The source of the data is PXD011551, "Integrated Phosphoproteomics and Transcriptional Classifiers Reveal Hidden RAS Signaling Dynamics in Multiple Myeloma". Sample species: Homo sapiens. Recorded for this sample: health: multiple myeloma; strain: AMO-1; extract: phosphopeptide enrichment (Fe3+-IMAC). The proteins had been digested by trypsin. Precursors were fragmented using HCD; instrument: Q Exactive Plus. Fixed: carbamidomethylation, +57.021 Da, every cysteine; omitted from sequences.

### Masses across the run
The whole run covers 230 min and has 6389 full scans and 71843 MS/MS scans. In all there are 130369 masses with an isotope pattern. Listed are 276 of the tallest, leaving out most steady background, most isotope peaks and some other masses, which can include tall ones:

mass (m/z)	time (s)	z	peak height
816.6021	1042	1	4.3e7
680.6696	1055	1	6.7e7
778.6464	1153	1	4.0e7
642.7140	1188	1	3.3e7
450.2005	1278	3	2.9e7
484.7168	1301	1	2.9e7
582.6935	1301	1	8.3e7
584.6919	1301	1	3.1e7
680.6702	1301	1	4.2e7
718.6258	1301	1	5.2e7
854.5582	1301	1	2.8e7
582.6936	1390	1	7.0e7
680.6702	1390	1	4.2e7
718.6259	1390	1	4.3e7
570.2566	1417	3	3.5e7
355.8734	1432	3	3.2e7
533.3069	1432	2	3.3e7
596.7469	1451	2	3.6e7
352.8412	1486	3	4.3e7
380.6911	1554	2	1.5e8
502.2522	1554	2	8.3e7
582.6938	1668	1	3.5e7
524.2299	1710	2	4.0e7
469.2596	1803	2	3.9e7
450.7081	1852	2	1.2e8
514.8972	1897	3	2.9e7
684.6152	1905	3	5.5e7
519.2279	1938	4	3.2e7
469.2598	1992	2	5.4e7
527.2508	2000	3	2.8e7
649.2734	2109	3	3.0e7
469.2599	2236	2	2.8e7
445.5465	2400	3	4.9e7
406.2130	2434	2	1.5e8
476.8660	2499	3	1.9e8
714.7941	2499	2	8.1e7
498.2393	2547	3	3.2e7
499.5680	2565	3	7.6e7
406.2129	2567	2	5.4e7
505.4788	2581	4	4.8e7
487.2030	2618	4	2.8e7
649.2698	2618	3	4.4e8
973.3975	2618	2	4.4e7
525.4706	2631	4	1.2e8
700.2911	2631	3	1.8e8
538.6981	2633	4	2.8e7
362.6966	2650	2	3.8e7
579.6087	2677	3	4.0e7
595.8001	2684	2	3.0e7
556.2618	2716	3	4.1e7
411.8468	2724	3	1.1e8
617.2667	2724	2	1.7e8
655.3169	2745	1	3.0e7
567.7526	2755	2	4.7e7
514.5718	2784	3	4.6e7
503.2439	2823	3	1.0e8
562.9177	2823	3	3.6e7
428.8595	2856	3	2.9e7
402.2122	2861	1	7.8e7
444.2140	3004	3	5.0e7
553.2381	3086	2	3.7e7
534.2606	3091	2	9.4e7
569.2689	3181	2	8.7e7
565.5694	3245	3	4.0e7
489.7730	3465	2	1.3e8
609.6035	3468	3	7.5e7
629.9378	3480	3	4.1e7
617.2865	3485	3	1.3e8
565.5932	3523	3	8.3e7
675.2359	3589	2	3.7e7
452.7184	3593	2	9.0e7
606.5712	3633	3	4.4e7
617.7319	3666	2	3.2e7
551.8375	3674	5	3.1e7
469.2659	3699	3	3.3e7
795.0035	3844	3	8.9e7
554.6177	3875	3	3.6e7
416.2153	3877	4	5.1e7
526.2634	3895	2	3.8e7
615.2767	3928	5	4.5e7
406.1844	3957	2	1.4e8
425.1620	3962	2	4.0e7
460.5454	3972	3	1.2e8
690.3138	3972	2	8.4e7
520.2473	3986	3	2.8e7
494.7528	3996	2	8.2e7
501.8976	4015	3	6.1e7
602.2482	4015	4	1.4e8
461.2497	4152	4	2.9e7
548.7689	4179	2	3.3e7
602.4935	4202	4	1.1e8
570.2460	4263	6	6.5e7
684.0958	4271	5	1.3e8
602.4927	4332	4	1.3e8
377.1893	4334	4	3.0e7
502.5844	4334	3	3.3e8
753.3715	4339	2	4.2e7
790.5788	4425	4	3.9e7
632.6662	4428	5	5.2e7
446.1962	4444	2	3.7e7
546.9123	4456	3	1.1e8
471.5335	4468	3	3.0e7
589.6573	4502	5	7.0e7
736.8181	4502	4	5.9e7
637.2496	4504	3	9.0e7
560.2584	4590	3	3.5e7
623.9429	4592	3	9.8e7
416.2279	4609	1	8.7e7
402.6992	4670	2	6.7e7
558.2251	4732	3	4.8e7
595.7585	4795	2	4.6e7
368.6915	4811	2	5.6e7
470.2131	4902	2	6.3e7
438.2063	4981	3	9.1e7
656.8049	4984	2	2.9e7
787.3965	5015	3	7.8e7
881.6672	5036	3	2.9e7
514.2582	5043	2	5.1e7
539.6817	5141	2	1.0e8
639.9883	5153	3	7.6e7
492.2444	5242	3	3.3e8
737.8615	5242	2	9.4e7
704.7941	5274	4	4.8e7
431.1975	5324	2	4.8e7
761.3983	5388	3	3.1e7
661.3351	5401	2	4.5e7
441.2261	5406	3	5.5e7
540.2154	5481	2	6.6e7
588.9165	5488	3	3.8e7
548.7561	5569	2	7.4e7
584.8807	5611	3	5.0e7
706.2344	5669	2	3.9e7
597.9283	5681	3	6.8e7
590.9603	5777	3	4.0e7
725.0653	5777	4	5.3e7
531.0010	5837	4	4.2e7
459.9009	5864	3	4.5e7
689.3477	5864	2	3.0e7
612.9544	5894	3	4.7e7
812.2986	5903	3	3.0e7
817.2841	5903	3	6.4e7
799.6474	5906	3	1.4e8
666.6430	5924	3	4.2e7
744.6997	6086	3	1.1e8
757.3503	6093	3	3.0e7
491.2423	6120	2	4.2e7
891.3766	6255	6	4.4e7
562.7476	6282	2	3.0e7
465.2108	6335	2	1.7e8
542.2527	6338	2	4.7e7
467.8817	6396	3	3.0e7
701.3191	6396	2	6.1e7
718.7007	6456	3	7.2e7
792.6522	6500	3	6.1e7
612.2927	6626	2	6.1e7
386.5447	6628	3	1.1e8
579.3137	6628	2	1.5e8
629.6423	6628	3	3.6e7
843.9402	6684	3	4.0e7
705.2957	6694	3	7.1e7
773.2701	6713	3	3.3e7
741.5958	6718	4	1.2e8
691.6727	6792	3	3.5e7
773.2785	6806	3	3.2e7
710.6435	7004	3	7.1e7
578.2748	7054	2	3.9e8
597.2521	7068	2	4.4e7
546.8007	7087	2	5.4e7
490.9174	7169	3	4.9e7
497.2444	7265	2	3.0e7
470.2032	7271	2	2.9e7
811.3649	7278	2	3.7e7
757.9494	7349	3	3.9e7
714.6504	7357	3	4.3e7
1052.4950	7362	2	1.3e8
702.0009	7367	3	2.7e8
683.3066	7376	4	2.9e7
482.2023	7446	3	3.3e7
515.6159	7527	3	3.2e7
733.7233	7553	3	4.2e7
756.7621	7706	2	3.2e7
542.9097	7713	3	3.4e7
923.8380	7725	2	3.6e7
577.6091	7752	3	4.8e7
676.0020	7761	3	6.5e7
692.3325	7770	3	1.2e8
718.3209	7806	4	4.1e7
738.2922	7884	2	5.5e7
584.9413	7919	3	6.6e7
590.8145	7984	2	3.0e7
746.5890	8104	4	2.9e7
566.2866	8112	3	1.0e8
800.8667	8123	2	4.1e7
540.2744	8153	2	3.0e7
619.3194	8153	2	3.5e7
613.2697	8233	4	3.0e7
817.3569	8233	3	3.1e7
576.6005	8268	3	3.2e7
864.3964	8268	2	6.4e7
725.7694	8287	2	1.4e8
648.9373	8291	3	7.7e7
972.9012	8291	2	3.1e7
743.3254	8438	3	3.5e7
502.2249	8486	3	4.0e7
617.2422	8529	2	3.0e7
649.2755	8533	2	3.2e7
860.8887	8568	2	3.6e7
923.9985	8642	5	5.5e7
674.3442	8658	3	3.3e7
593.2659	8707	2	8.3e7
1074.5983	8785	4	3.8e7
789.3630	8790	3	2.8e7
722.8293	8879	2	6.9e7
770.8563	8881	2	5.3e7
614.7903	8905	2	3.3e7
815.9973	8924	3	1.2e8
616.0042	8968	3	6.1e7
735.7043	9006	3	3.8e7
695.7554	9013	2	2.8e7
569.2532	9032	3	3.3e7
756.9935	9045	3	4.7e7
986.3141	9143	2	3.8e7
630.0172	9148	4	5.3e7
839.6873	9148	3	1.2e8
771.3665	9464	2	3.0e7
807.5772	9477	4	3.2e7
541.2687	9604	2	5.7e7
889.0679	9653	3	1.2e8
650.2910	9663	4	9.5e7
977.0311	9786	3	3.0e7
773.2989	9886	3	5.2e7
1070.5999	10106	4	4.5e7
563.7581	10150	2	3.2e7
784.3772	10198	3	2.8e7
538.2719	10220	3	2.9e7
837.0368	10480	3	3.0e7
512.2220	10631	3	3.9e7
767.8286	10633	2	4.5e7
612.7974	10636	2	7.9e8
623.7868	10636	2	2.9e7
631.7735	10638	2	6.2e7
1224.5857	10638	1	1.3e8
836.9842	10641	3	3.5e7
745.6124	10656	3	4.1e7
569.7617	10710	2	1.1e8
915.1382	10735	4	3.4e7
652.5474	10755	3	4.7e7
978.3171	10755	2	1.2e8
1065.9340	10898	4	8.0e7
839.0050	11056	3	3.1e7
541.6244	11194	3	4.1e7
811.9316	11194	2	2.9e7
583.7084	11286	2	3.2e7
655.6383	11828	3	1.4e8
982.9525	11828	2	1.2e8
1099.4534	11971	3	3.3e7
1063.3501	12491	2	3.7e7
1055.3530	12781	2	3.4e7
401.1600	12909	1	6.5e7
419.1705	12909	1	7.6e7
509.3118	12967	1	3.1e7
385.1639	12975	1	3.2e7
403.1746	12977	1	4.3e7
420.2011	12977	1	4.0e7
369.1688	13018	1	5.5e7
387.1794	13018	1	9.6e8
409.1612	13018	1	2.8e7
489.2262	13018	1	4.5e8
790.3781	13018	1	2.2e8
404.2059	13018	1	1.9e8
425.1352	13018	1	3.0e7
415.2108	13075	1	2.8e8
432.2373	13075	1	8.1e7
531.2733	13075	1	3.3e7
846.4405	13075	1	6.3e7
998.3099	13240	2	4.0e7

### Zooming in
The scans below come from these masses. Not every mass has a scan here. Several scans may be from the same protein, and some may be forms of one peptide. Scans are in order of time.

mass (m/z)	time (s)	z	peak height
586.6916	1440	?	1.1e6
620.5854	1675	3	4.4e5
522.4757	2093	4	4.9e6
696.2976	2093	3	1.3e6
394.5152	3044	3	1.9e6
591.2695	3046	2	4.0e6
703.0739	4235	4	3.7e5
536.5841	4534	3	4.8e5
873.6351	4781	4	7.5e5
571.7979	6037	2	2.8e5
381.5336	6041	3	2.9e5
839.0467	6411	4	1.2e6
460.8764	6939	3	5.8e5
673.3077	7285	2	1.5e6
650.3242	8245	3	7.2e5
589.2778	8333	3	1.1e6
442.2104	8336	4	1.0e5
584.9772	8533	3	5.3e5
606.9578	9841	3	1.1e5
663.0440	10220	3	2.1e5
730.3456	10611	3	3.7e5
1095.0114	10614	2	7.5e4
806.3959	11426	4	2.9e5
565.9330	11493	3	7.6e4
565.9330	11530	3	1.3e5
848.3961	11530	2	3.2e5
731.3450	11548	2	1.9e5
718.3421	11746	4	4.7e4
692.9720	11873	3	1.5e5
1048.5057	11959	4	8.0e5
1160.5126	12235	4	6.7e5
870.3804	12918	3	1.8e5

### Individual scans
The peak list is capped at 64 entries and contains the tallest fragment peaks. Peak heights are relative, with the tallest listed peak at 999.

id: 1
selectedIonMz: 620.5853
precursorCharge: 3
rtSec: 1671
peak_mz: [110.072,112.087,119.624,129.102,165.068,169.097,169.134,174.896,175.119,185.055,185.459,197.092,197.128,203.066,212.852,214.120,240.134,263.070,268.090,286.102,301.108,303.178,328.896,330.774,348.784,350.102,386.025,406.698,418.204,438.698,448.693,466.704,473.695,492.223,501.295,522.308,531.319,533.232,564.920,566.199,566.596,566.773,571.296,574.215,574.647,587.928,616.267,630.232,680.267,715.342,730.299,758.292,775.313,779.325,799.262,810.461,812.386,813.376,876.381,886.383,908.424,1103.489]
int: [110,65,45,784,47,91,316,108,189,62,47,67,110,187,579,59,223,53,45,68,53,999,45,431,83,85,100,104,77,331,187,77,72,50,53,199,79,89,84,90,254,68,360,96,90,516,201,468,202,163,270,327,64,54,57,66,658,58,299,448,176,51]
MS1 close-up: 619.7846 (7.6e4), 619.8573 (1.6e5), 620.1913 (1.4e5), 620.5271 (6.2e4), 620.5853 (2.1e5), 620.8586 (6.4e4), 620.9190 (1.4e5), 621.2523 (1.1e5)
Ions assigned: immonium R-NH3 at 112.087, y1 at 175.119, y2 at 303.178, y7-CH4SO++ at 406.698, y3 at 418.204, y7++ at 438.698, b8-H3PO4++ at 492.223, y4 at 533.232, y13+++ at 564.920, y9++ at 566.773, int. PVM[+15.9949]DD at 574.215, p-H3PO4+++ at 587.928, y5-CH4SO at 616.267, b5-H3PO4 at 630.232, y5 at 680.267, b12-H3PO4++ at 730.299, b6-H3PO4 at 758.292, y7-CH4SO at 812.386, y7 at 876.381, b7-H3PO4 at 886.383
Potential peptides:
1. S[+79.9663]CREDQKPVM[+15.9949]DDQR [99%]

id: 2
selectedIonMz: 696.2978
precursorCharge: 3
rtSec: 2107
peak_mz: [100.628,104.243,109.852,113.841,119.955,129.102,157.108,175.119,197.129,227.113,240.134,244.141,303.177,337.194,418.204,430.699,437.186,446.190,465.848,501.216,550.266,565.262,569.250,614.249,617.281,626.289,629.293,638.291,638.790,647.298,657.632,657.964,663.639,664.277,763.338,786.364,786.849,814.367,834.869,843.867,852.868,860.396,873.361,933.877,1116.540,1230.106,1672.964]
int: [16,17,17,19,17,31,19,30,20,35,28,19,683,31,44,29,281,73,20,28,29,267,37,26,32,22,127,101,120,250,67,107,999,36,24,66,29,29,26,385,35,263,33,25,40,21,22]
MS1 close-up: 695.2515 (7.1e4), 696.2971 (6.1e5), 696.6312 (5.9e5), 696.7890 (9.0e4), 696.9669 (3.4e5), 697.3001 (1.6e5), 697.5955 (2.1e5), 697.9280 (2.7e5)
Against scan 1, the neutral mass is about 227.14 Da heavier. Shared peaks include scan 1's y1, y2 and y3.
Ions assigned: y1-H2O at 157.108, y1 at 175.119, int. PV at 197.129, b2-NH3 at 227.113, b2 at 244.141, y2 at 303.177, y3 at 418.204, y7++ at 430.699, b7-H3PO4++ at 437.186, b8-H3PO4++ at 501.216, y9-NH3++ at 550.266, b9-H3PO4++ at 565.262, b9++ at 614.249, b5-H3PO4 at 629.293, p-H3PO4+++ at 663.639, y5 at 664.277, y6 at 763.338, b13-H3PO4++ at 786.364, b14-H3PO4++ at 843.867, y7 at 860.396, b7-H3PO4 at 873.361, y9 at 1116.540
Potential peptides:
1. SRS[+79.9663]CREDQKPVMDDQR [98%]

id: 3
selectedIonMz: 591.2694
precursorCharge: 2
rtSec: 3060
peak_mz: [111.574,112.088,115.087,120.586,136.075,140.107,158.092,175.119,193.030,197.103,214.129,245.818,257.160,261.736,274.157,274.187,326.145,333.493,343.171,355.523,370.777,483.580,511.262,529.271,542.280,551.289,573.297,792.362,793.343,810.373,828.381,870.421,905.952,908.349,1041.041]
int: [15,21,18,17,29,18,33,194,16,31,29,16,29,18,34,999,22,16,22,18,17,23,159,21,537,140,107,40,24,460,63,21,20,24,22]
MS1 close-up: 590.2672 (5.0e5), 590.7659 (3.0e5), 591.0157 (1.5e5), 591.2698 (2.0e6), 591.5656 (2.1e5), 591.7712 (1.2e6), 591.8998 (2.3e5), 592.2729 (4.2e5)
Ions assigned: immonium R-NH3 at 112.088, y1-NH3 at 158.092, y1 at 175.119, b2-NH3 at 197.103, b2 at 214.129, y2-NH3 at 257.160, y2 at 274.187, b3-NH3 at 326.145, b3 at 343.171, b5-H3PO4 at 511.262, p-H3PO4++ at 542.280, y5 at 573.297, b8-H3PO4 at 810.373, y8-H3PO4 at 870.421, b8 at 908.349
Potential peptides:
1. GREVS[+79.9663]PSDVR [98%]

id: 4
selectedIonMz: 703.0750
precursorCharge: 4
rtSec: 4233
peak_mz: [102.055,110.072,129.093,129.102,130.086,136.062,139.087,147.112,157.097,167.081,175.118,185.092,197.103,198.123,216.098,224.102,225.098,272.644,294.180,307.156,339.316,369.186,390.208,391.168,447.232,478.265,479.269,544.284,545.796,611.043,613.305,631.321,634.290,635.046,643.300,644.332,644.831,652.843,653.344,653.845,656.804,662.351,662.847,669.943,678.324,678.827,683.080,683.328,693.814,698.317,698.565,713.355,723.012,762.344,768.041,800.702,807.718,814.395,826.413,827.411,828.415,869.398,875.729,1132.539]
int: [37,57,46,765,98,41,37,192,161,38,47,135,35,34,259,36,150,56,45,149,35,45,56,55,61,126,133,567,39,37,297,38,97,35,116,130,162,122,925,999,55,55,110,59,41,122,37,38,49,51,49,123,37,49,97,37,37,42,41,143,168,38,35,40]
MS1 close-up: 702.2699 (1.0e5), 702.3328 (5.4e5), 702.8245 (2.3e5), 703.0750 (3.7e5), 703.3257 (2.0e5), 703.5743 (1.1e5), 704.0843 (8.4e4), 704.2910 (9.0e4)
Ions assigned: immonium H at 110.072, a2 at 157.097, b2-H2O at 167.081, y1 at 175.118, b2 at 185.092, int. TGG at 216.098, y6++ at 272.644, y7-H3PO4++ at 307.156, y4 at 390.208, b4-H2O at 391.168, y5 at 447.232, y6 at 544.284, y7-H3PO4 at 613.305, b12-H2O++ at 634.290, y25++++ at 635.046, b12++ at 643.300, y26++++ at 656.804, p-H3PO4++++ at 678.324, p-H2O++++ at 698.317, p-NH3++++ at 698.565, y16-H3PO4++ at 713.355, y16++ at 762.344, y24+++ at 800.702, b23-H3PO4++ at 1132.539
Potential peptides:
1. SPSHSSSNRPFTPPTSTGGSKS[+79.9663]PGSAGR with an M+1 precursor [85%]

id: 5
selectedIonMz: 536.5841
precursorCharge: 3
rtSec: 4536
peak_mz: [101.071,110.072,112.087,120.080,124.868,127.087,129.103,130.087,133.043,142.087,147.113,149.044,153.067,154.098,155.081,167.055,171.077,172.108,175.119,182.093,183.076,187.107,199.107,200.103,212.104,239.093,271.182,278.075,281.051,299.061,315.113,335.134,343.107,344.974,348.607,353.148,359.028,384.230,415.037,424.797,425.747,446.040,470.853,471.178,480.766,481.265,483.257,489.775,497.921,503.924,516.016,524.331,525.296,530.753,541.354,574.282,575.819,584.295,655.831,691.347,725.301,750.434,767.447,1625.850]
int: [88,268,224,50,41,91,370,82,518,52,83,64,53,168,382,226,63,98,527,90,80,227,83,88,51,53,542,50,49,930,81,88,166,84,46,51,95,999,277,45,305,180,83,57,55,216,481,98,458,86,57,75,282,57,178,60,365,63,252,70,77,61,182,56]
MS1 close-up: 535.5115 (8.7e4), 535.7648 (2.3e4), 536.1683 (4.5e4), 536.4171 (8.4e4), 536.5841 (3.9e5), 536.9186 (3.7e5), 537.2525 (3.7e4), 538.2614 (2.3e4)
Ions assigned: a1 at 101.071, immonium R-NH3 at 112.087, immonium C(cam) at 133.043, a2 at 172.108, y1 at 175.119, b2-H2O at 182.093, b2-NH3 at 183.076, b2 at 200.103, y4++ at 271.182, b3-NH3 at 343.107, y6++ at 384.230, y7-H3PO4++ at 425.747, y8-H3PO4++ at 489.775, p-H3PO4+++ at 503.924, y4-NH3 at 524.331, y9-H3PO4++ at 525.296, y4 at 541.354, y9++ at 574.282, y10-H3PO4++ at 575.819, y11-H3PO4++ at 655.831, y12-H3PO4++ at 691.347, y6 at 767.447
Potential peptides:
1. QACTAQT[+79.9663]PEPLRR [99%]

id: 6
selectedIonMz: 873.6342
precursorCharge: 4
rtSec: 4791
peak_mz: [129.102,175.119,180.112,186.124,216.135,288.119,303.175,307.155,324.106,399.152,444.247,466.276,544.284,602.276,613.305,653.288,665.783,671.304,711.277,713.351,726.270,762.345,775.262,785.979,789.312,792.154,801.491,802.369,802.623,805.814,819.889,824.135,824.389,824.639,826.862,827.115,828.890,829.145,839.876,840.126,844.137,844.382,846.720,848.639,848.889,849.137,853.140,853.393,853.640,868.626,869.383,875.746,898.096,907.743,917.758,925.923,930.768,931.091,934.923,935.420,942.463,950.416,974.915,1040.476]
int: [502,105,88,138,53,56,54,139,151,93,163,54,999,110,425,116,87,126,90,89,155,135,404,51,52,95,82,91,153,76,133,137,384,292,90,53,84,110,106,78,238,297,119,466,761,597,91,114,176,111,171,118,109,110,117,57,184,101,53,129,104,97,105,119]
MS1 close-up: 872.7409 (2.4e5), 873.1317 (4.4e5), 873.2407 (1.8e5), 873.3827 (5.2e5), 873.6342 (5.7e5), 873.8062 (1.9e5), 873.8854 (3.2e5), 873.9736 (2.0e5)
Ions assigned: y1 at 175.119, b3 at 288.119, y3 at 303.175, y7-H3PO4++ at 307.155, b4-H2O at 399.152, y6 at 544.284, b6 at 602.276, y7-H3PO4 at 613.305, b7-H2O at 671.304, y7 at 711.277, y16-H3PO4++ at 713.351, y16++ at 762.345, p-H3PO4++++ at 848.639, p-H3PO4++++ 13C at 848.889, p-H3PO4++++ 13C2 at 849.137, p-H2O++++ at 868.626, y19-H3PO4++ at 925.923, b18-H3PO4++ at 934.923, b18-H3PO4++ 13C at 935.420, y11-H3PO4 at 942.463, y19++ at 974.915
Potential peptides:
1. ADTEGKSPSHSSSNRPFT[+79.9663]PPTSTGGSKS[+79.9663]PGSAGR with an M+2 precursor [60%]
2. ADTEGKSPSHSSSN[+0.9840]RPFT[+79.9663]PPTSTGGSKS[+79.9663]PGSAGR with an M+1 precursor [15%]
3. ADTEGKS[+79.9663]PSHSSSNRPFTPPTSTGGSKS[+79.9663]PGSAGR with an M+2 precursor [10%]

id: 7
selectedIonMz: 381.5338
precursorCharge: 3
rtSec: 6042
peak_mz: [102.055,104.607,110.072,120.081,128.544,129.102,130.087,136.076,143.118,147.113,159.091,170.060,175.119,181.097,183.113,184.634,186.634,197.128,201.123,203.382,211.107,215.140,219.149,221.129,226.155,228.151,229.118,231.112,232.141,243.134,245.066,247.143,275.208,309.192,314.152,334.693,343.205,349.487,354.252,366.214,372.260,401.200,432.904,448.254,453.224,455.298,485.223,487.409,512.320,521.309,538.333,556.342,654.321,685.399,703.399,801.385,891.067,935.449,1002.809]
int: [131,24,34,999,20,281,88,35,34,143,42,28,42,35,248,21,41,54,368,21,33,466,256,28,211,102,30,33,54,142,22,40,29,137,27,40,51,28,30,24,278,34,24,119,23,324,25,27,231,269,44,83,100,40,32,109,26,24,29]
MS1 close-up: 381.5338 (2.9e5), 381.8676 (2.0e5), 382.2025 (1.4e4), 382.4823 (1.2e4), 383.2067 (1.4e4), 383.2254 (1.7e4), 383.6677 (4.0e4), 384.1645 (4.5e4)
Ions assigned: immonium E at 102.055, immonium F at 120.081, y1-H2O at 129.102, y1-NH3 at 130.087, y1 at 147.113, y3++ at 186.634, int. EV-CO at 201.123, int. EV-H2O at 211.107, a2 at 215.140, int. VF-CO at 219.149, int. PK at 226.155, y4-H3PO4++ at 228.151, int. EV at 229.118, b2 at 243.134, int. VF at 247.143, y2 at 275.208, y3-H2O at 354.252, y3 at 372.260, y6++ at 401.200, y4-H3PO4 at 455.298, y5-H3PO4 at 556.342, y5 at 654.321, y6 at 801.385
Potential peptides:
1. LEVFTT[+79.9663]PKK [99%]

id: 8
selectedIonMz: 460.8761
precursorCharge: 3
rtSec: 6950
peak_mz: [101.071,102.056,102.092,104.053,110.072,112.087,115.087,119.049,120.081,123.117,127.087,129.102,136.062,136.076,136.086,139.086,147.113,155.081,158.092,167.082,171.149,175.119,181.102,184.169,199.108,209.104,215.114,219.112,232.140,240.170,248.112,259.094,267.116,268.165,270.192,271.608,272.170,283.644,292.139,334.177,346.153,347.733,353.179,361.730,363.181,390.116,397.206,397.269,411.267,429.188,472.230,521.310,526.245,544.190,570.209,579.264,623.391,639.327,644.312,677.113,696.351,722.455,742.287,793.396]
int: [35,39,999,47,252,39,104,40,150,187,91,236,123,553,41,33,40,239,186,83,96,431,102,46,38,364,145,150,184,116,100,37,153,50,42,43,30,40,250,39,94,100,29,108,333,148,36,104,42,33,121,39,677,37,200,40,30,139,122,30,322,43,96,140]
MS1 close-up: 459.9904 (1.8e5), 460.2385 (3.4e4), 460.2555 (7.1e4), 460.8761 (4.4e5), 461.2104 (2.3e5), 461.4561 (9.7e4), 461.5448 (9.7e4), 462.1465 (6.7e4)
Ions assigned: -
Potential peptides: none found

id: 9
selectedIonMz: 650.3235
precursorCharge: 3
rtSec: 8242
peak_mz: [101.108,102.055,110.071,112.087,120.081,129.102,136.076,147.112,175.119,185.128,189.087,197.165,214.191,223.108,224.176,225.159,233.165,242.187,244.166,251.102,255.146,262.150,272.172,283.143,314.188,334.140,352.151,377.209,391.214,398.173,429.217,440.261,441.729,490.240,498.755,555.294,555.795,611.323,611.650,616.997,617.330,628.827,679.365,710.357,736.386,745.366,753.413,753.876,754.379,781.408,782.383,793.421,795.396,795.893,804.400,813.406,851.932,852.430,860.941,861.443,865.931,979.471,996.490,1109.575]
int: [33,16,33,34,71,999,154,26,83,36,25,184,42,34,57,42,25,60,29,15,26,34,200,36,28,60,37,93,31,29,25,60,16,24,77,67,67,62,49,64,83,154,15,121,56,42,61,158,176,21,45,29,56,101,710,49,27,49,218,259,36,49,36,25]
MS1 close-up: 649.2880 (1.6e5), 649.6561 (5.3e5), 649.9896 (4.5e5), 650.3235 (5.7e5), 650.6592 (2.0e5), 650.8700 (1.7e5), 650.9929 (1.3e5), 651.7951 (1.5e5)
Ions assigned: a1 at 101.108, immonium E at 102.055, immonium R-NH3 at 112.087, immonium F at 120.081, immonium Y at 136.076, y1 at 175.119, int. TS at 189.087, a2 at 214.191, int. SY-CO at 223.108, b2-H2O at 224.176, b2-NH3 at 225.159, b2 at 242.187, int. SY at 251.102, y2-NH3 at 255.146, y2 at 272.172, y5++ at 314.188, int. TSY-H2O at 334.140, int. TSY at 352.151, y7-H3PO4++ at 377.209, int. SYF at 398.173, y8-H3PO4++ at 441.729, y9-H3PO4++ at 498.755, y10-H3PO4++ at 555.294, y10-H3PO4++ 13C at 555.795, p-H3PO4+++ at 616.997, p-H3PO4+++ 13C at 617.330, y11-H3PO4++ at 628.827, y12-H3PO4++ at 710.357, y7-H3PO4 at 753.413, y13-H3PO4++ at 753.876, y13-H3PO4++ 13C at 754.379, y14-H3PO4++ at 804.400, y15-H3PO4++ at 860.941, y15-H3PO4++ 13C at 861.443, y9-H3PO4 at 996.490, y10-H3PO4 at 1109.575
Potential peptides:
1. KITSYFLNEGS[+79.9663]QARPR with an M+2 precursor [90%]

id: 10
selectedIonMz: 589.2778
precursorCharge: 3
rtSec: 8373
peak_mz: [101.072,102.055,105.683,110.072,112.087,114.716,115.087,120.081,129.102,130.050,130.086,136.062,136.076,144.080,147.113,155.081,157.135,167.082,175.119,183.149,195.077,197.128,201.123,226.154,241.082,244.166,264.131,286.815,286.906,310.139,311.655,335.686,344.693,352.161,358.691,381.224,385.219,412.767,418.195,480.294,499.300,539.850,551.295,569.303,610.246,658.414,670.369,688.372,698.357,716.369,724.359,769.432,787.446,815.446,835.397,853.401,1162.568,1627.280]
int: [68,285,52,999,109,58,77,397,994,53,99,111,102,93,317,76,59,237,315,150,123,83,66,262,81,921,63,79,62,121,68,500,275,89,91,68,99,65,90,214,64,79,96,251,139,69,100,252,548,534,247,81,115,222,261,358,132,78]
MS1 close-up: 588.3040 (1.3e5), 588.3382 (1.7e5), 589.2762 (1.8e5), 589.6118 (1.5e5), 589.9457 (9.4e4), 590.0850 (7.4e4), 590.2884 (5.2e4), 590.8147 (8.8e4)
Ions assigned: a1 at 102.055, immonium H at 110.072, immonium R-NH3 at 112.087, immonium F at 120.081, y1-H2O at 129.102, y1-NH3 at 130.086, y1 at 147.113, y2-H2O at 226.154, y2 at 244.166, int. DVH at 352.161, b6-H3PO4++ at 358.691, y3 at 381.224, y7-H2O++ at 418.195, y4 at 480.294, b5-H3PO4 at 569.303, b6-H3PO4 at 716.369, y6 at 724.359, b7-H3PO4 at 815.446, y7-H2O at 835.397, y7 at 853.401
Potential peptides:
1. ETRIS[+79.9663]FVEEDVHPK [85%]
2. ET[+79.9663]RISFVEEDVHPK [15%]
Localization is not certain.

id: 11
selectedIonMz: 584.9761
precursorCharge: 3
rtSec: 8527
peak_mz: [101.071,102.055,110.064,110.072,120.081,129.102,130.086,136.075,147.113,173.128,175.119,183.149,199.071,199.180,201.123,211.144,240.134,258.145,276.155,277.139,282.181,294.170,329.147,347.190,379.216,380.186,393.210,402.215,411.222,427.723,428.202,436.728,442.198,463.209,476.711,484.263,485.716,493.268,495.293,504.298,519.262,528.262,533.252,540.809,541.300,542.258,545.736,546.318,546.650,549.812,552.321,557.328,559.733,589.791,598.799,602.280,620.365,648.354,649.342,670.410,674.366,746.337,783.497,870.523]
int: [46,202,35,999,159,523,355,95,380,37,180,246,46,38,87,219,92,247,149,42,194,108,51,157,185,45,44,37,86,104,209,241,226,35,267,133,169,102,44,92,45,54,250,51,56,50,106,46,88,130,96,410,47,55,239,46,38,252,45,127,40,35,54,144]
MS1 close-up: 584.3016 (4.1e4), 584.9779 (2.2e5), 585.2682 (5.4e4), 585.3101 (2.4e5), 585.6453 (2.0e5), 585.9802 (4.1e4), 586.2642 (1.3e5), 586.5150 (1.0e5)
Ions assigned: immonium E at 102.055, immonium H at 110.072, y1-H2O at 129.102, y1-NH3 at 130.086, y1 at 147.113, int. SL-CO at 173.128, int. LP-CO at 183.149, int. SL at 201.123, int. LP at 211.144, y2-H2O at 258.145, y2 at 276.155, b2-NH3 at 277.139, int. PLA at 282.181, b2 at 294.170, b5-H2O++ at 329.147, y3 at 347.190, b7-H3PO4++ at 393.210, int. PLAE at 411.222, b8-H3PO4++ at 436.728, b7++ at 442.198, b8-H2O++ at 476.711, b8++ at 485.716, b9-H3PO4++ at 493.268, y9-H2O++ at 495.293, y9++ at 504.298, b9-H2O++ at 533.252, b9++ at 542.258, b10-H3PO4++ at 549.812, p-H3PO4+++ at 552.321, y5 at 557.328, b10-H2O++ at 589.791, b10++ at 598.799, b6-H3PO4 at 648.354, y6 at 670.410, b6 at 746.337, y7 at 783.497, y8 at 870.523
Potential peptides:
1. HRS[+79.9663]LTAHSLLPLAEK [60%]
2. HRSLT[+79.9663]AHSLLPLAEK [40%]
Localization is not certain.

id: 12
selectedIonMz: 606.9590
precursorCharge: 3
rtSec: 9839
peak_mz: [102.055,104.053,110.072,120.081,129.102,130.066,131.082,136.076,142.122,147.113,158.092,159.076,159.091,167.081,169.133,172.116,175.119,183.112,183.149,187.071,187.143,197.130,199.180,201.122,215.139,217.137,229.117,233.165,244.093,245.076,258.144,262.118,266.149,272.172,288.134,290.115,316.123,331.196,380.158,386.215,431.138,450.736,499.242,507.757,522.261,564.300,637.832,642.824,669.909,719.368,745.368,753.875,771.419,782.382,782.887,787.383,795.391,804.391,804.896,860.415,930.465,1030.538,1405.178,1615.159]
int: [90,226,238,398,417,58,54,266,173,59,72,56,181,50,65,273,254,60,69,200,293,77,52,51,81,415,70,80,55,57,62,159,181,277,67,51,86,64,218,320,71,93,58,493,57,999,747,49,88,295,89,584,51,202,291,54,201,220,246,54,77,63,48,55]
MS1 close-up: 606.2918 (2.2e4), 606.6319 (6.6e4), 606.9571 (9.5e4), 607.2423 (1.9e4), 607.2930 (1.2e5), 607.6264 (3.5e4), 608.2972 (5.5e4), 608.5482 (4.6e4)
Ions assigned: immonium E at 102.055, immonium F at 120.081, immonium Y at 136.076, y1-NH3 at 158.092, int. EG-CO at 159.076, y1 at 175.119, int. EG at 187.071, a2 at 187.143, b2-H2O at 197.130, b2 at 215.139, int. NE at 244.093, y2 at 272.172, y7++ at 386.215, y8++ at 450.736, y9-NH3++ at 499.242, y9++ at 507.757, y10++ at 564.300, y11++ at 637.832, y12++ at 719.368, y13-H3PO4++ at 753.875, y7 at 771.419
Potential peptides:
1. ITS[+79.9663]YFLNEGSQARPR [99%]

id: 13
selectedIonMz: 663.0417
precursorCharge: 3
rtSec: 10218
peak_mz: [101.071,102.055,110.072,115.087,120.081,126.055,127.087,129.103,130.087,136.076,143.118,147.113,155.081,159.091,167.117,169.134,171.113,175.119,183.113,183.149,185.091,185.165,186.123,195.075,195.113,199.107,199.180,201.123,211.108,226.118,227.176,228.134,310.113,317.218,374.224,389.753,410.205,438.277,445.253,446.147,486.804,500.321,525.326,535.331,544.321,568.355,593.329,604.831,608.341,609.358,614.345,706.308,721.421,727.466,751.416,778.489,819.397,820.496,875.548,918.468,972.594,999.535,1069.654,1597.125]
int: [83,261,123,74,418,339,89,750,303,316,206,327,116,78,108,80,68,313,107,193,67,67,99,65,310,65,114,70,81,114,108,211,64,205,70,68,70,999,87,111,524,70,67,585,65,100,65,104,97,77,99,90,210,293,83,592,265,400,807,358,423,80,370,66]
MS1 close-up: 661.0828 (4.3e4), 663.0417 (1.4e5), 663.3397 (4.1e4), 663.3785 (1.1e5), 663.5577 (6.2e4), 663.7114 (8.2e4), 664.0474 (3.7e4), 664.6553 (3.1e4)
Ions assigned: immonium E at 102.055, y1-H2O at 129.103, y1-NH3 at 130.087, int. LG-CO at 143.118, y1 at 147.113, int. PP-CO at 167.117, int. LG at 171.113, int. PP at 195.113, y2-NH3 at 201.123, b2 at 310.113, y7++ at 389.753, b7++ at 410.205, y8++ at 438.277, y9++ at 486.804, y10++ at 535.331, y5 at 568.355, b6-H3PO4 at 608.341, int. PELGIV at 609.358, b6 at 706.308, b7-H3PO4 at 721.421, y7 at 778.489, b7 at 819.397, b8-H3PO4 at 820.496, y8 at 875.548, b8 at 918.468, y9 at 972.594, y10 at 1069.654
Potential peptides:
1. KT[+79.9663]PELGIVPPPPIPRPAK [99%]

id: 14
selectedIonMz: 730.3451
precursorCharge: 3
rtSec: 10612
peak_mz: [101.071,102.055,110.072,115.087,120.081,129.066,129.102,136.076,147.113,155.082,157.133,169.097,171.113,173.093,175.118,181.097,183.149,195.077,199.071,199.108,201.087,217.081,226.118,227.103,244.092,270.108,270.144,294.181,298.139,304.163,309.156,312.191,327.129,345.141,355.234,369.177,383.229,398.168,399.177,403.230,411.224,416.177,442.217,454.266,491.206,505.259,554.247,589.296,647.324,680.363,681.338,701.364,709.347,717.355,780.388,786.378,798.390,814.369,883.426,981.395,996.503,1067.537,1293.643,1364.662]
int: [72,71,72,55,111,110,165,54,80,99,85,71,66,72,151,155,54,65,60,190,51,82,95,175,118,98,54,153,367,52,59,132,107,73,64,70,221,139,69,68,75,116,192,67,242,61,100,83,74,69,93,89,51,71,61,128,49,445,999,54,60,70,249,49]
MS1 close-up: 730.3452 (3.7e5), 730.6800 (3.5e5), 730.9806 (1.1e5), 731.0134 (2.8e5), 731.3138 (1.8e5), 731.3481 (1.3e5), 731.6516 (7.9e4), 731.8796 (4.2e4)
Ions assigned: a2 at 101.071, immonium E at 102.055, b2 at 129.066, int. TA-H2O at 155.082, int. AP at 169.097, int. PT-CO at 171.113, int. TA at 173.093, y1 at 175.118, int. PT-H2O at 181.097, int. DT-H2O at 199.071, int. PT at 199.108, int. EA at 201.087, int. DT at 217.081, int. PE at 227.103, b3 at 244.092, int. TAP at 270.144, int. PTL-H2O at 294.181, int. APE at 298.139, y2 at 304.163, int. PTL at 312.191, b4-H2O at 327.129, b4 at 345.141, int. APEA at 369.177, int. APTL at 383.229, b5-H2O at 398.168, y3 at 403.230, int. LAPE at 411.224, b5 at 416.177, y8-H3PO4++ at 442.217, y8++ at 491.206, y5 at 589.296, y12-H3PO4++ at 647.324, b8-H2O at 709.347, y6 at 717.355, b9-H2O at 780.388, y7-H3PO4 at 786.378, b9 at 798.390, y8-H3PO4 at 883.426, y8 at 981.395, y9-H3PO4 at 996.503, y10-H3PO4 at 1067.537, y12-H3PO4 at 1293.643, y13-H3PO4 at 1364.662
Potential peptides:
1. GADTAPTLAPEALPS[+79.9663]QGEVER [99%]

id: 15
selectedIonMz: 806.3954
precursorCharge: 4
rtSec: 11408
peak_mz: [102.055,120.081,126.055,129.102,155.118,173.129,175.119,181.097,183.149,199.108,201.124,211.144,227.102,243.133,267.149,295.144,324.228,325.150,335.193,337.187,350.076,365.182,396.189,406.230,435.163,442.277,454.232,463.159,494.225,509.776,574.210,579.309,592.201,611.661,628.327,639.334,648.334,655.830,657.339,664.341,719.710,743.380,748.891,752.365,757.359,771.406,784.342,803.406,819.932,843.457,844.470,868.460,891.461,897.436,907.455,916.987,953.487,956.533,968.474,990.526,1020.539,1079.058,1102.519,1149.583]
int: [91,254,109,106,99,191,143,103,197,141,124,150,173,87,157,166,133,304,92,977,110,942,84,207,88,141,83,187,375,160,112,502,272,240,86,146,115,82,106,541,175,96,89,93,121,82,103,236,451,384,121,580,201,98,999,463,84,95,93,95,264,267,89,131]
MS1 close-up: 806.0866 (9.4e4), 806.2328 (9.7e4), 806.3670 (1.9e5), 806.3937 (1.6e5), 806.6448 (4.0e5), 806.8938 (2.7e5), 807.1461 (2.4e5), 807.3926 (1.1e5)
Ions assigned: immonium E at 102.055, immonium F at 120.081, y1 at 175.119, int. PIL at 324.228, y9++ at 509.776, b6 at 574.210, y16+++ at 579.309, y17+++ at 611.661, y12-NH3++ at 655.830, y12++ at 664.341, y21+++ at 752.365, y14++ at 771.406, b8 at 784.342, y15++ at 819.932, y16++ at 868.460, b9 at 897.436, y17++ at 916.987, b10 at 968.474, y21-H3PO4++ at 1079.058
Potential peptides:
1. AGSNEDPILAPS[+79.9663]GTPPPTIPPDETFGGRVPR [45%]
2. AGSNEDPILAPSGT[+79.9663]PPPTIPPDETFGGRVPR [45%]
Localization is not certain.

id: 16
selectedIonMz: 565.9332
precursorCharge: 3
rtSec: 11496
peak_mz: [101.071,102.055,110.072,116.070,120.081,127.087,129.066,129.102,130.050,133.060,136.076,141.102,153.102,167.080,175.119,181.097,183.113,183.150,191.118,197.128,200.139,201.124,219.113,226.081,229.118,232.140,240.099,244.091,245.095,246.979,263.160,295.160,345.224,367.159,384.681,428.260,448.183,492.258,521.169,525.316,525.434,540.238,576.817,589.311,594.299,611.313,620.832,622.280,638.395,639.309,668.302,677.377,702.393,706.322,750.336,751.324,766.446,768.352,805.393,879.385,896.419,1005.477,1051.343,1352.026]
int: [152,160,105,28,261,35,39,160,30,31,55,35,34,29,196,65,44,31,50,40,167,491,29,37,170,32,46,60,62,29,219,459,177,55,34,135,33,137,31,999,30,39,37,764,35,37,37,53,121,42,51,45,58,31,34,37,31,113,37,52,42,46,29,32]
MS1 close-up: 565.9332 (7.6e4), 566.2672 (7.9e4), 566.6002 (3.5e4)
Ions assigned: immonium Q at 101.071, immonium E at 102.055, y1 at 175.119, a2 at 201.124, b2 at 229.118, y2 at 232.140, y5-CH4SO++ at 263.160, y5++ at 295.160, y3 at 345.224, y4-CH4SO at 428.260, y4 at 492.258, y5-CH4SO at 525.316, y5 at 589.311, y10++ at 594.299, y6-CH4SO at 638.395, b6-H3PO4 at 639.309, y6 at 702.393, b7-H3PO4 at 768.352, b8-H3PO4 at 896.419
Potential peptides:
1. DLIS[+79.9663]NNEQLPM[+15.9949]LGR [99%]

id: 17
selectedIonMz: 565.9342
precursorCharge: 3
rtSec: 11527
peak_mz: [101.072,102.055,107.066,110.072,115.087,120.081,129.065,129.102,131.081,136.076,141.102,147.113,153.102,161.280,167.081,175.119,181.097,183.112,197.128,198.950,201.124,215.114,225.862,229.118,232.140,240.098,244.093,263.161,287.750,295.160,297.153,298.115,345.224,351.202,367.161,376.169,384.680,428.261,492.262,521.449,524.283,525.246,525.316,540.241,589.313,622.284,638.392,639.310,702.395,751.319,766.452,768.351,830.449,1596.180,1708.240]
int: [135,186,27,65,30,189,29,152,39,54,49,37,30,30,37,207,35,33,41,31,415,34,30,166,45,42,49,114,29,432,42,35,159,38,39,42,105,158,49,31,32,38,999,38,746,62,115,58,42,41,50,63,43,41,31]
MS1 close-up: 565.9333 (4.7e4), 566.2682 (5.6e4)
The same precursor as scan 16. Recurring here: that scan's b2, y1, y2, y3, y4, y5, y5++ and y6.
Ions assigned: immonium Q at 101.072, immonium E at 102.055, y1 at 175.119, a2 at 201.124, y2-NH3 at 215.114, b2 at 229.118, y2 at 232.140, int. NE at 244.093, y5-CH4SO++ at 263.161, y5++ at 295.160, y3 at 345.224, y4-CH4SO at 428.261, y4 at 492.262, y5-CH4SO at 525.316, y5 at 589.313, b6-H3PO4 at 639.310, y6 at 702.395, y7-CH4SO at 766.452, b7-H3PO4 at 768.351, y7 at 830.449
Potential peptides:
1. DLIS[+79.9663]NNEQLPM[+15.9949]LGR [90%]

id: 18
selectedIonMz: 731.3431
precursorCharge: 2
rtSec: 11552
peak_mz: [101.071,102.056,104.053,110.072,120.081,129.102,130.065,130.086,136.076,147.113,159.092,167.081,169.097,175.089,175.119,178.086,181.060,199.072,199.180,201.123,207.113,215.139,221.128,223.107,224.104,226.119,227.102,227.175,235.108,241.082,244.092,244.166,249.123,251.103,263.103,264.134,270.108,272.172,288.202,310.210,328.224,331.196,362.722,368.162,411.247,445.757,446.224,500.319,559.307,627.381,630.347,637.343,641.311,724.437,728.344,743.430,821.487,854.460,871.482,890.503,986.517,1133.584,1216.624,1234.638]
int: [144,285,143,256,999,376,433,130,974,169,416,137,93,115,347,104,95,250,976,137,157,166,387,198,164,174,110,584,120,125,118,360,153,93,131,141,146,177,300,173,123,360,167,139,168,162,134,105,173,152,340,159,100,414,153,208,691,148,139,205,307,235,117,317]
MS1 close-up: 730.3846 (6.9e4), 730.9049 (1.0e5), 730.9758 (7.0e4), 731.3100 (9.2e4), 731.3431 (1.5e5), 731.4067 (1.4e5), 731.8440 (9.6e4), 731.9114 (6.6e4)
Ions assigned: a1 at 102.056, immonium W at 159.092, y1 at 175.119, b2-H2O at 199.072, b3-H2O at 270.108, y2 at 288.202, y6++ at 362.722, y7++ at 411.247, y8-H3PO4++ at 445.757, y5 at 627.381, y6 at 724.437, y7 at 821.487, y8-H3PO4 at 890.503
Potential peptides:
1. ESAWS[+79.9663]PPPIEIR [98%]

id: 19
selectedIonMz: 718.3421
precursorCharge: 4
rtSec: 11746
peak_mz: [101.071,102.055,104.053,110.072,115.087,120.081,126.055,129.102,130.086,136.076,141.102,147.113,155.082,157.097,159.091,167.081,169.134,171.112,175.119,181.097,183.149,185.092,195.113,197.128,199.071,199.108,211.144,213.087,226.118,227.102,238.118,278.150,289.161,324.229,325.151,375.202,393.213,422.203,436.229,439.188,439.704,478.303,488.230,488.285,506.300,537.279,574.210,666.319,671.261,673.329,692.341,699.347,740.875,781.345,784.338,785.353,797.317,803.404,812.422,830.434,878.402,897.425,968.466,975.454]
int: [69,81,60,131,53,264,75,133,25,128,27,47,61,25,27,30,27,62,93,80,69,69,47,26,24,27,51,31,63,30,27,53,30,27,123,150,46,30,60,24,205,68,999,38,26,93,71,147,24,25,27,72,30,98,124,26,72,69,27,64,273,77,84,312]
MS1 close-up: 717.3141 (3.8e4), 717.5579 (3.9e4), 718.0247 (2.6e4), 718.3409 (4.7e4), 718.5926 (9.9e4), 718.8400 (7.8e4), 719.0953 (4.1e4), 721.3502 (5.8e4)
Ions assigned: a2 at 101.071, immonium E at 102.055, immonium F at 120.081, int. PS-CO at 157.097, int. PS-H2O at 167.081, int. PT-CO at 171.112, y1 at 175.119, int. PT-H2O at 181.097, int. PI-CO at 183.149, int. PS at 185.092, int. PP at 195.113, int. PT at 199.108, int. PI at 211.144, int. DP at 213.087, y3 at 289.161, int. PIL at 324.229, y6-NH3++ at 325.151, int. PPPT at 393.213, y4 at 436.229, y8++ at 439.704, y9++ at 488.230, int. PPPTI at 506.300, y5 at 537.279, b6 at 574.210, y6 at 666.319, b7 at 671.261, y13++ at 692.341, y14++ at 740.875, y7 at 781.345, b8 at 784.338, y8 at 878.402, b9 at 897.425, b10 at 968.466, y9 at 975.454
Potential peptides:
1. AGSNEDPILAPSGT[+79.9663]PPPTIPPDETFGGR [60%]
2. AGSNEDPILAPS[+79.9663]GTPPPTIPPDETFGGR [30%]
Localization is not certain.

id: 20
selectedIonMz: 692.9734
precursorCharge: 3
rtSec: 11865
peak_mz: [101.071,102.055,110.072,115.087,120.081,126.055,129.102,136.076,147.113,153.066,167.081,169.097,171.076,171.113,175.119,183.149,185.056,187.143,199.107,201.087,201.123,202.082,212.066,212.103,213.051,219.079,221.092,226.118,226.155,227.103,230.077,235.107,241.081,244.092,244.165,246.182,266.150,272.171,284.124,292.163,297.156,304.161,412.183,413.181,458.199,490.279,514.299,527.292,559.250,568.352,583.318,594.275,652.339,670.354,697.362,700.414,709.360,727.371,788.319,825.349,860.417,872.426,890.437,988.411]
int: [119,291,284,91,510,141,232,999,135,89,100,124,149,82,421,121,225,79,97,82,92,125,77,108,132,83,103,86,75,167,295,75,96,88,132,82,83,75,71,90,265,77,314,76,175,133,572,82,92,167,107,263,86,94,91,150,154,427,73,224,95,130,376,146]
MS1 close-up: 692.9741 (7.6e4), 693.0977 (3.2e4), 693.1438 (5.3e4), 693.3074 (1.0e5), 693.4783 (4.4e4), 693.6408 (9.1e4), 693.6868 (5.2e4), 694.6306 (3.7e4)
Ions assigned: immonium Q at 101.071, immonium E at 102.055, immonium F at 120.081, immonium Y at 136.076, int. PA at 169.097, y1 at 175.119, a2 at 202.082, b2-H2O at 212.066, int. NP at 212.103, b2-NH3 at 213.051, int. YG at 221.092, b2 at 230.077, int. FS at 235.107, int. QD at 244.092, y5-H3PO4++ at 292.163, int. PAQ at 297.156, y2 at 304.161, int. PAQD at 412.183, y7++ at 413.181, y4 at 514.299, int. PAQDF at 559.250, y5-H3PO4 at 583.318, y6-H3PO4 at 670.354, y7-H3PO4 at 727.371, b7 at 788.319, y7 at 825.349, y8-H3PO4 at 890.437, y8 at 988.411
Potential peptides:
1. DNPAQDFSTLYGSS[+79.9663]PLER [90%]

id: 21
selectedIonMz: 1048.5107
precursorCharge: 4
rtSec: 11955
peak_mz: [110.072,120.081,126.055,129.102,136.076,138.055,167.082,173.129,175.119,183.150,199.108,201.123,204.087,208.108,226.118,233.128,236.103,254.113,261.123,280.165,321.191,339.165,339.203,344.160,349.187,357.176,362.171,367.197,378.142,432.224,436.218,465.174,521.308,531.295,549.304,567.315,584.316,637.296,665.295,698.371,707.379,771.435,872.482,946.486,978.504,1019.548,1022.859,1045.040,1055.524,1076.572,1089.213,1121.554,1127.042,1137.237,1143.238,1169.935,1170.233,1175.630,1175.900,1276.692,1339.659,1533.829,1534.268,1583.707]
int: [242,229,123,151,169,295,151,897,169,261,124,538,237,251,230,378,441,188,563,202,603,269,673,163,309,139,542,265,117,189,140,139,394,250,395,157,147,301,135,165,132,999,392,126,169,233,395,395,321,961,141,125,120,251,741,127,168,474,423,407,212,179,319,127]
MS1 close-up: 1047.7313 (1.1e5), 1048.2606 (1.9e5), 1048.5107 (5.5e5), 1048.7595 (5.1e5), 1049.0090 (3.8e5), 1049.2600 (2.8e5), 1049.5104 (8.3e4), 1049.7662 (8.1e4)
Ions assigned: immonium H at 110.072, immonium F at 120.081, immonium Y at 136.076, a2 at 173.129, y1 at 175.119, int. TP at 199.108, b2 at 201.123, int. PY-CO at 233.128, int. PY at 261.123, y5-H2O++ at 280.165, int. PYT-H2O at 344.160, b4-H3PO4 at 357.176, int. PYT at 362.171, int. S[+79.9663]PI at 378.142, int. SS[+79.9663]PI at 465.174, b6-H3PO4 at 567.315, a6 at 637.296, b6 at 665.295, y13-H2O++ at 698.371, y13++ at 707.379, y7 at 771.435, y8 at 872.482, y9 at 1019.548, y20++ at 1045.040, y30+++ at 1055.524, y10 at 1076.572, y31+++ at 1089.213, y11 at 1175.630, y33+++ at 1175.900, y12 at 1276.692, y29++ at 1534.268
Potential peptides:
1. TVSS[+79.9663]PIPYTPSPSSSRPIS[+79.9663]PGLSYASHTVGFTPPTSLTR with an M+1 precursor [30%]
2. TVSSPIPYTPS[+79.9663]PSSSRPIS[+79.9663]PGLSYASHTVGFTPPTSLTR with an M+1 precursor [20%]
3. TVS[+79.9663]SPIPYTPS[+79.9663]PSSSRPISPGLSYASHTVGFTPPTSLTR with an M+1 precursor [5%]
4. TVS[+79.9663]SPIPYTPSPSSSRPIS[+79.9663]PGLSYASHTVGFTPPTSLTR with an M+1 precursor [5%]
Localization is not certain.

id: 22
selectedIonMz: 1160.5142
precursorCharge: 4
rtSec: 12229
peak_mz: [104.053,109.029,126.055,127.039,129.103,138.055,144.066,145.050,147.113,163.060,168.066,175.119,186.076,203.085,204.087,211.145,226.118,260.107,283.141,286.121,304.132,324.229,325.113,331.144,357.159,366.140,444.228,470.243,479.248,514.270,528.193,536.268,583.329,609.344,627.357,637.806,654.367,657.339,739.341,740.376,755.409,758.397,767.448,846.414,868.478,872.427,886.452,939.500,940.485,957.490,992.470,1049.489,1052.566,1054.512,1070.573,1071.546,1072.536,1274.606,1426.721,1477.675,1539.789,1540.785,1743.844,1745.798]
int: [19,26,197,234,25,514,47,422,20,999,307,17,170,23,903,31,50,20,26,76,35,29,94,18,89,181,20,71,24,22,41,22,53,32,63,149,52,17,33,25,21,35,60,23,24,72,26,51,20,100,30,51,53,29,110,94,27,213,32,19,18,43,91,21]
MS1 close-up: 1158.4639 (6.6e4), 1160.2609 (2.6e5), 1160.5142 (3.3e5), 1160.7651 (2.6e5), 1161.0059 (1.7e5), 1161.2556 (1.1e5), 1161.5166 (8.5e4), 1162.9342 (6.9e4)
Ions assigned: -
Potential peptides: none found

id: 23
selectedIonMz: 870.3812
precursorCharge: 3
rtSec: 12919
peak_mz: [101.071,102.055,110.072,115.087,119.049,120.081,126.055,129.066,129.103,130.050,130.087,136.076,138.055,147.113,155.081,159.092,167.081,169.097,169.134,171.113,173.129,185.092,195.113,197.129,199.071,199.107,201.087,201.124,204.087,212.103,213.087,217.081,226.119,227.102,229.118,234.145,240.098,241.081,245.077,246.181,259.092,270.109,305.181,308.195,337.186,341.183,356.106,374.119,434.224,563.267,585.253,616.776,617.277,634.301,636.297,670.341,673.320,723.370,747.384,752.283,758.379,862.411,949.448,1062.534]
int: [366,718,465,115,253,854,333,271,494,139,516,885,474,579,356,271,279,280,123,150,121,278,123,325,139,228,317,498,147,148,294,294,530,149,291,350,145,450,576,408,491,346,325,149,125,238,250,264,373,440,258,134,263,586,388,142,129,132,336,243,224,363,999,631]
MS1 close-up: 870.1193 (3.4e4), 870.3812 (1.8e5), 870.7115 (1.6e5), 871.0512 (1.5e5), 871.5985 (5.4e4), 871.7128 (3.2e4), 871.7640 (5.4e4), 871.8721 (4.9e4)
Ions assigned: immonium E at 102.055, y1-H2O at 129.103, y1-NH3 at 130.087, y1 at 147.113, a2 at 173.129, b2 at 201.124, y2 at 234.145, int. GPD at 270.109, y3 at 305.181, y4 at 434.224, y5 at 563.267, y6-NH3 at 617.277, y6 at 634.301, y7 at 747.384, b7-H3PO4 at 752.283, y8 at 862.411, y9 at 949.448, y10 at 1062.534
Potential peptides:
1. LSSS[+79.9663]DS[+79.9663]IGPDVTDILSDIAEEASK [25%]
2. LSS[+79.9663]SDS[+79.9663]IGPDVTDILSDIAEEASK [20%]
3. LSSS[+79.9663]DSIGPDVT[+79.9663]DILSDIAEEASK [10%]
4. LSS[+79.9663]S[+79.9663]DSIGPDVTDILSDIAEEASK [10%]
Localization is not certain.

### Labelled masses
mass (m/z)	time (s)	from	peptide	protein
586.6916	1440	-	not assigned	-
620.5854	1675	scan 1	S[+79.9663]CREDQKPVM[+15.9949]DDQR	CD74
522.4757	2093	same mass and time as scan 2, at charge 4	SRS[+79.9663]CREDQKPVMDDQR	CD74
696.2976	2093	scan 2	SRS[+79.9663]CREDQKPVMDDQR	CD74
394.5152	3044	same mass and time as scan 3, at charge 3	GREVS[+79.9663]PSDVR	AHCTF1
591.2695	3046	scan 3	GREVS[+79.9663]PSDVR	AHCTF1
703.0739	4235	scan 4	SPSHSSSNRPFTPPTSTGGSKS[+79.9663]PGSAGR with an M+1 precursor	MED1
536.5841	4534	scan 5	QACTAQT[+79.9663]PEPLRR	IQGAP3
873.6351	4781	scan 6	ADTEGKSPSHSSSNRPFT[+79.9663]PPTSTGGSKS[+79.9663]PGSAGR with an M+2 precursor (modification uncertain)	MED1
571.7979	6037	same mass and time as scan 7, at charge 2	LEVFTT[+79.9663]PKK	AHCTF1
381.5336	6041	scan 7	LEVFTT[+79.9663]PKK	AHCTF1
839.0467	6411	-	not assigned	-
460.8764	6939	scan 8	not assigned	-
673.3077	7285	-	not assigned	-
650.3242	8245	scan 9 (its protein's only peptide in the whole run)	KITSYFLNEGS[+79.9663]QARPR with an M+2 precursor	RNASEH2A (rests on one peptide)
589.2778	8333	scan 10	ETRIS[+79.9663]FVEEDVHPK (site uncertain)	AHCTF1
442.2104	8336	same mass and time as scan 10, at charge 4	ETRIS[+79.9663]FVEEDVHPK (site uncertain)	AHCTF1
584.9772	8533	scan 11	HRS[+79.9663]LTAHSLLPLAEK (site uncertain)	IQGAP3
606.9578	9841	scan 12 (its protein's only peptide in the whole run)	ITS[+79.9663]YFLNEGSQARPR	RNASEH2A (rests on one peptide)
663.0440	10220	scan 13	KT[+79.9663]PELGIVPPPPIPRPAK	DENND1A
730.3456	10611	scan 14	GADTAPTLAPEALPS[+79.9663]QGEVER	PELP1
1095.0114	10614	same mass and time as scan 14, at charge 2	GADTAPTLAPEALPS[+79.9663]QGEVER	PELP1
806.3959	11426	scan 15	AGSNEDPILAPS[+79.9663]GTPPPTIPPDETFGGRVPR (site uncertain)	PELP1
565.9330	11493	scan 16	DLIS[+79.9663]NNEQLPM[+15.9949]LGR	CD74
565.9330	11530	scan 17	DLIS[+79.9663]NNEQLPM[+15.9949]LGR	CD74
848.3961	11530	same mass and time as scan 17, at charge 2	DLIS[+79.9663]NNEQLPM[+15.9949]LGR	CD74
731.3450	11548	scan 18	ESAWS[+79.9663]PPPIEIR	AHCTF1
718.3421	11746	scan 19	AGSNEDPILAPSGT[+79.9663]PPPTIPPDETFGGR (site uncertain)	PELP1
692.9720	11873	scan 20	DNPAQDFSTLYGSS[+79.9663]PLER	MED1
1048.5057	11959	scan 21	TVSS[+79.9663]PIPYTPSPSSSRPIS[+79.9663]PGLSYASHTVGFTPPTSLTR with an M+1 precursor (only a guess)	CCDC6, if the peptide is right
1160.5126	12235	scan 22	not assigned	-
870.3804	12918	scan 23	LSSS[+79.9663]DS[+79.9663]IGPDVTDILSDIAEEASK (only a guess)	MED1, if the peptide is right

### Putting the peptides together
- Scans 1, 2, 16 and 17: 3 peptides of HLA class II histocompatibility antigen gamma chain (CD74, P04233). These scans cover residues 6-35 of its 296 residues.
- Scans 3, 7, 10 and 18: 4 peptides of Protein ELYS (AHCTF1, Q8WYP5). These scans cover residues 1228-1241, 1252-1260, 1940-1949 and 2208-2219 of its 2266 residues.
- Scans 4, 6 and 20: 3 peptides of Mediator of RNA polymerase II transcription subunit 1 (MED1, Q15648). These scans cover residues 651-668 and 1015-1048 of its 1581 residues. Scan 23 may belong here too.
- Scans 5 and 11: 2 peptides of Ras GTPase-activating-like protein IQGAP3 (IQGAP3, Q86VI3). These scans cover residues 1409-1436 of its 1631 residues.
- Scans 9 and 12: 2 peptides of Ribonuclease H2 subunit A (RNASEH2A, O75792). These scans cover residues 267-282 of its 299 residues.
- Scans 14, 15 and 19: 3 peptides of Proline-, glutamic acid- and leucine-rich protein 1 (PELP1, Q8IZL8). These scans cover residues 732-762 and 1019-1039 of its 1130 residues.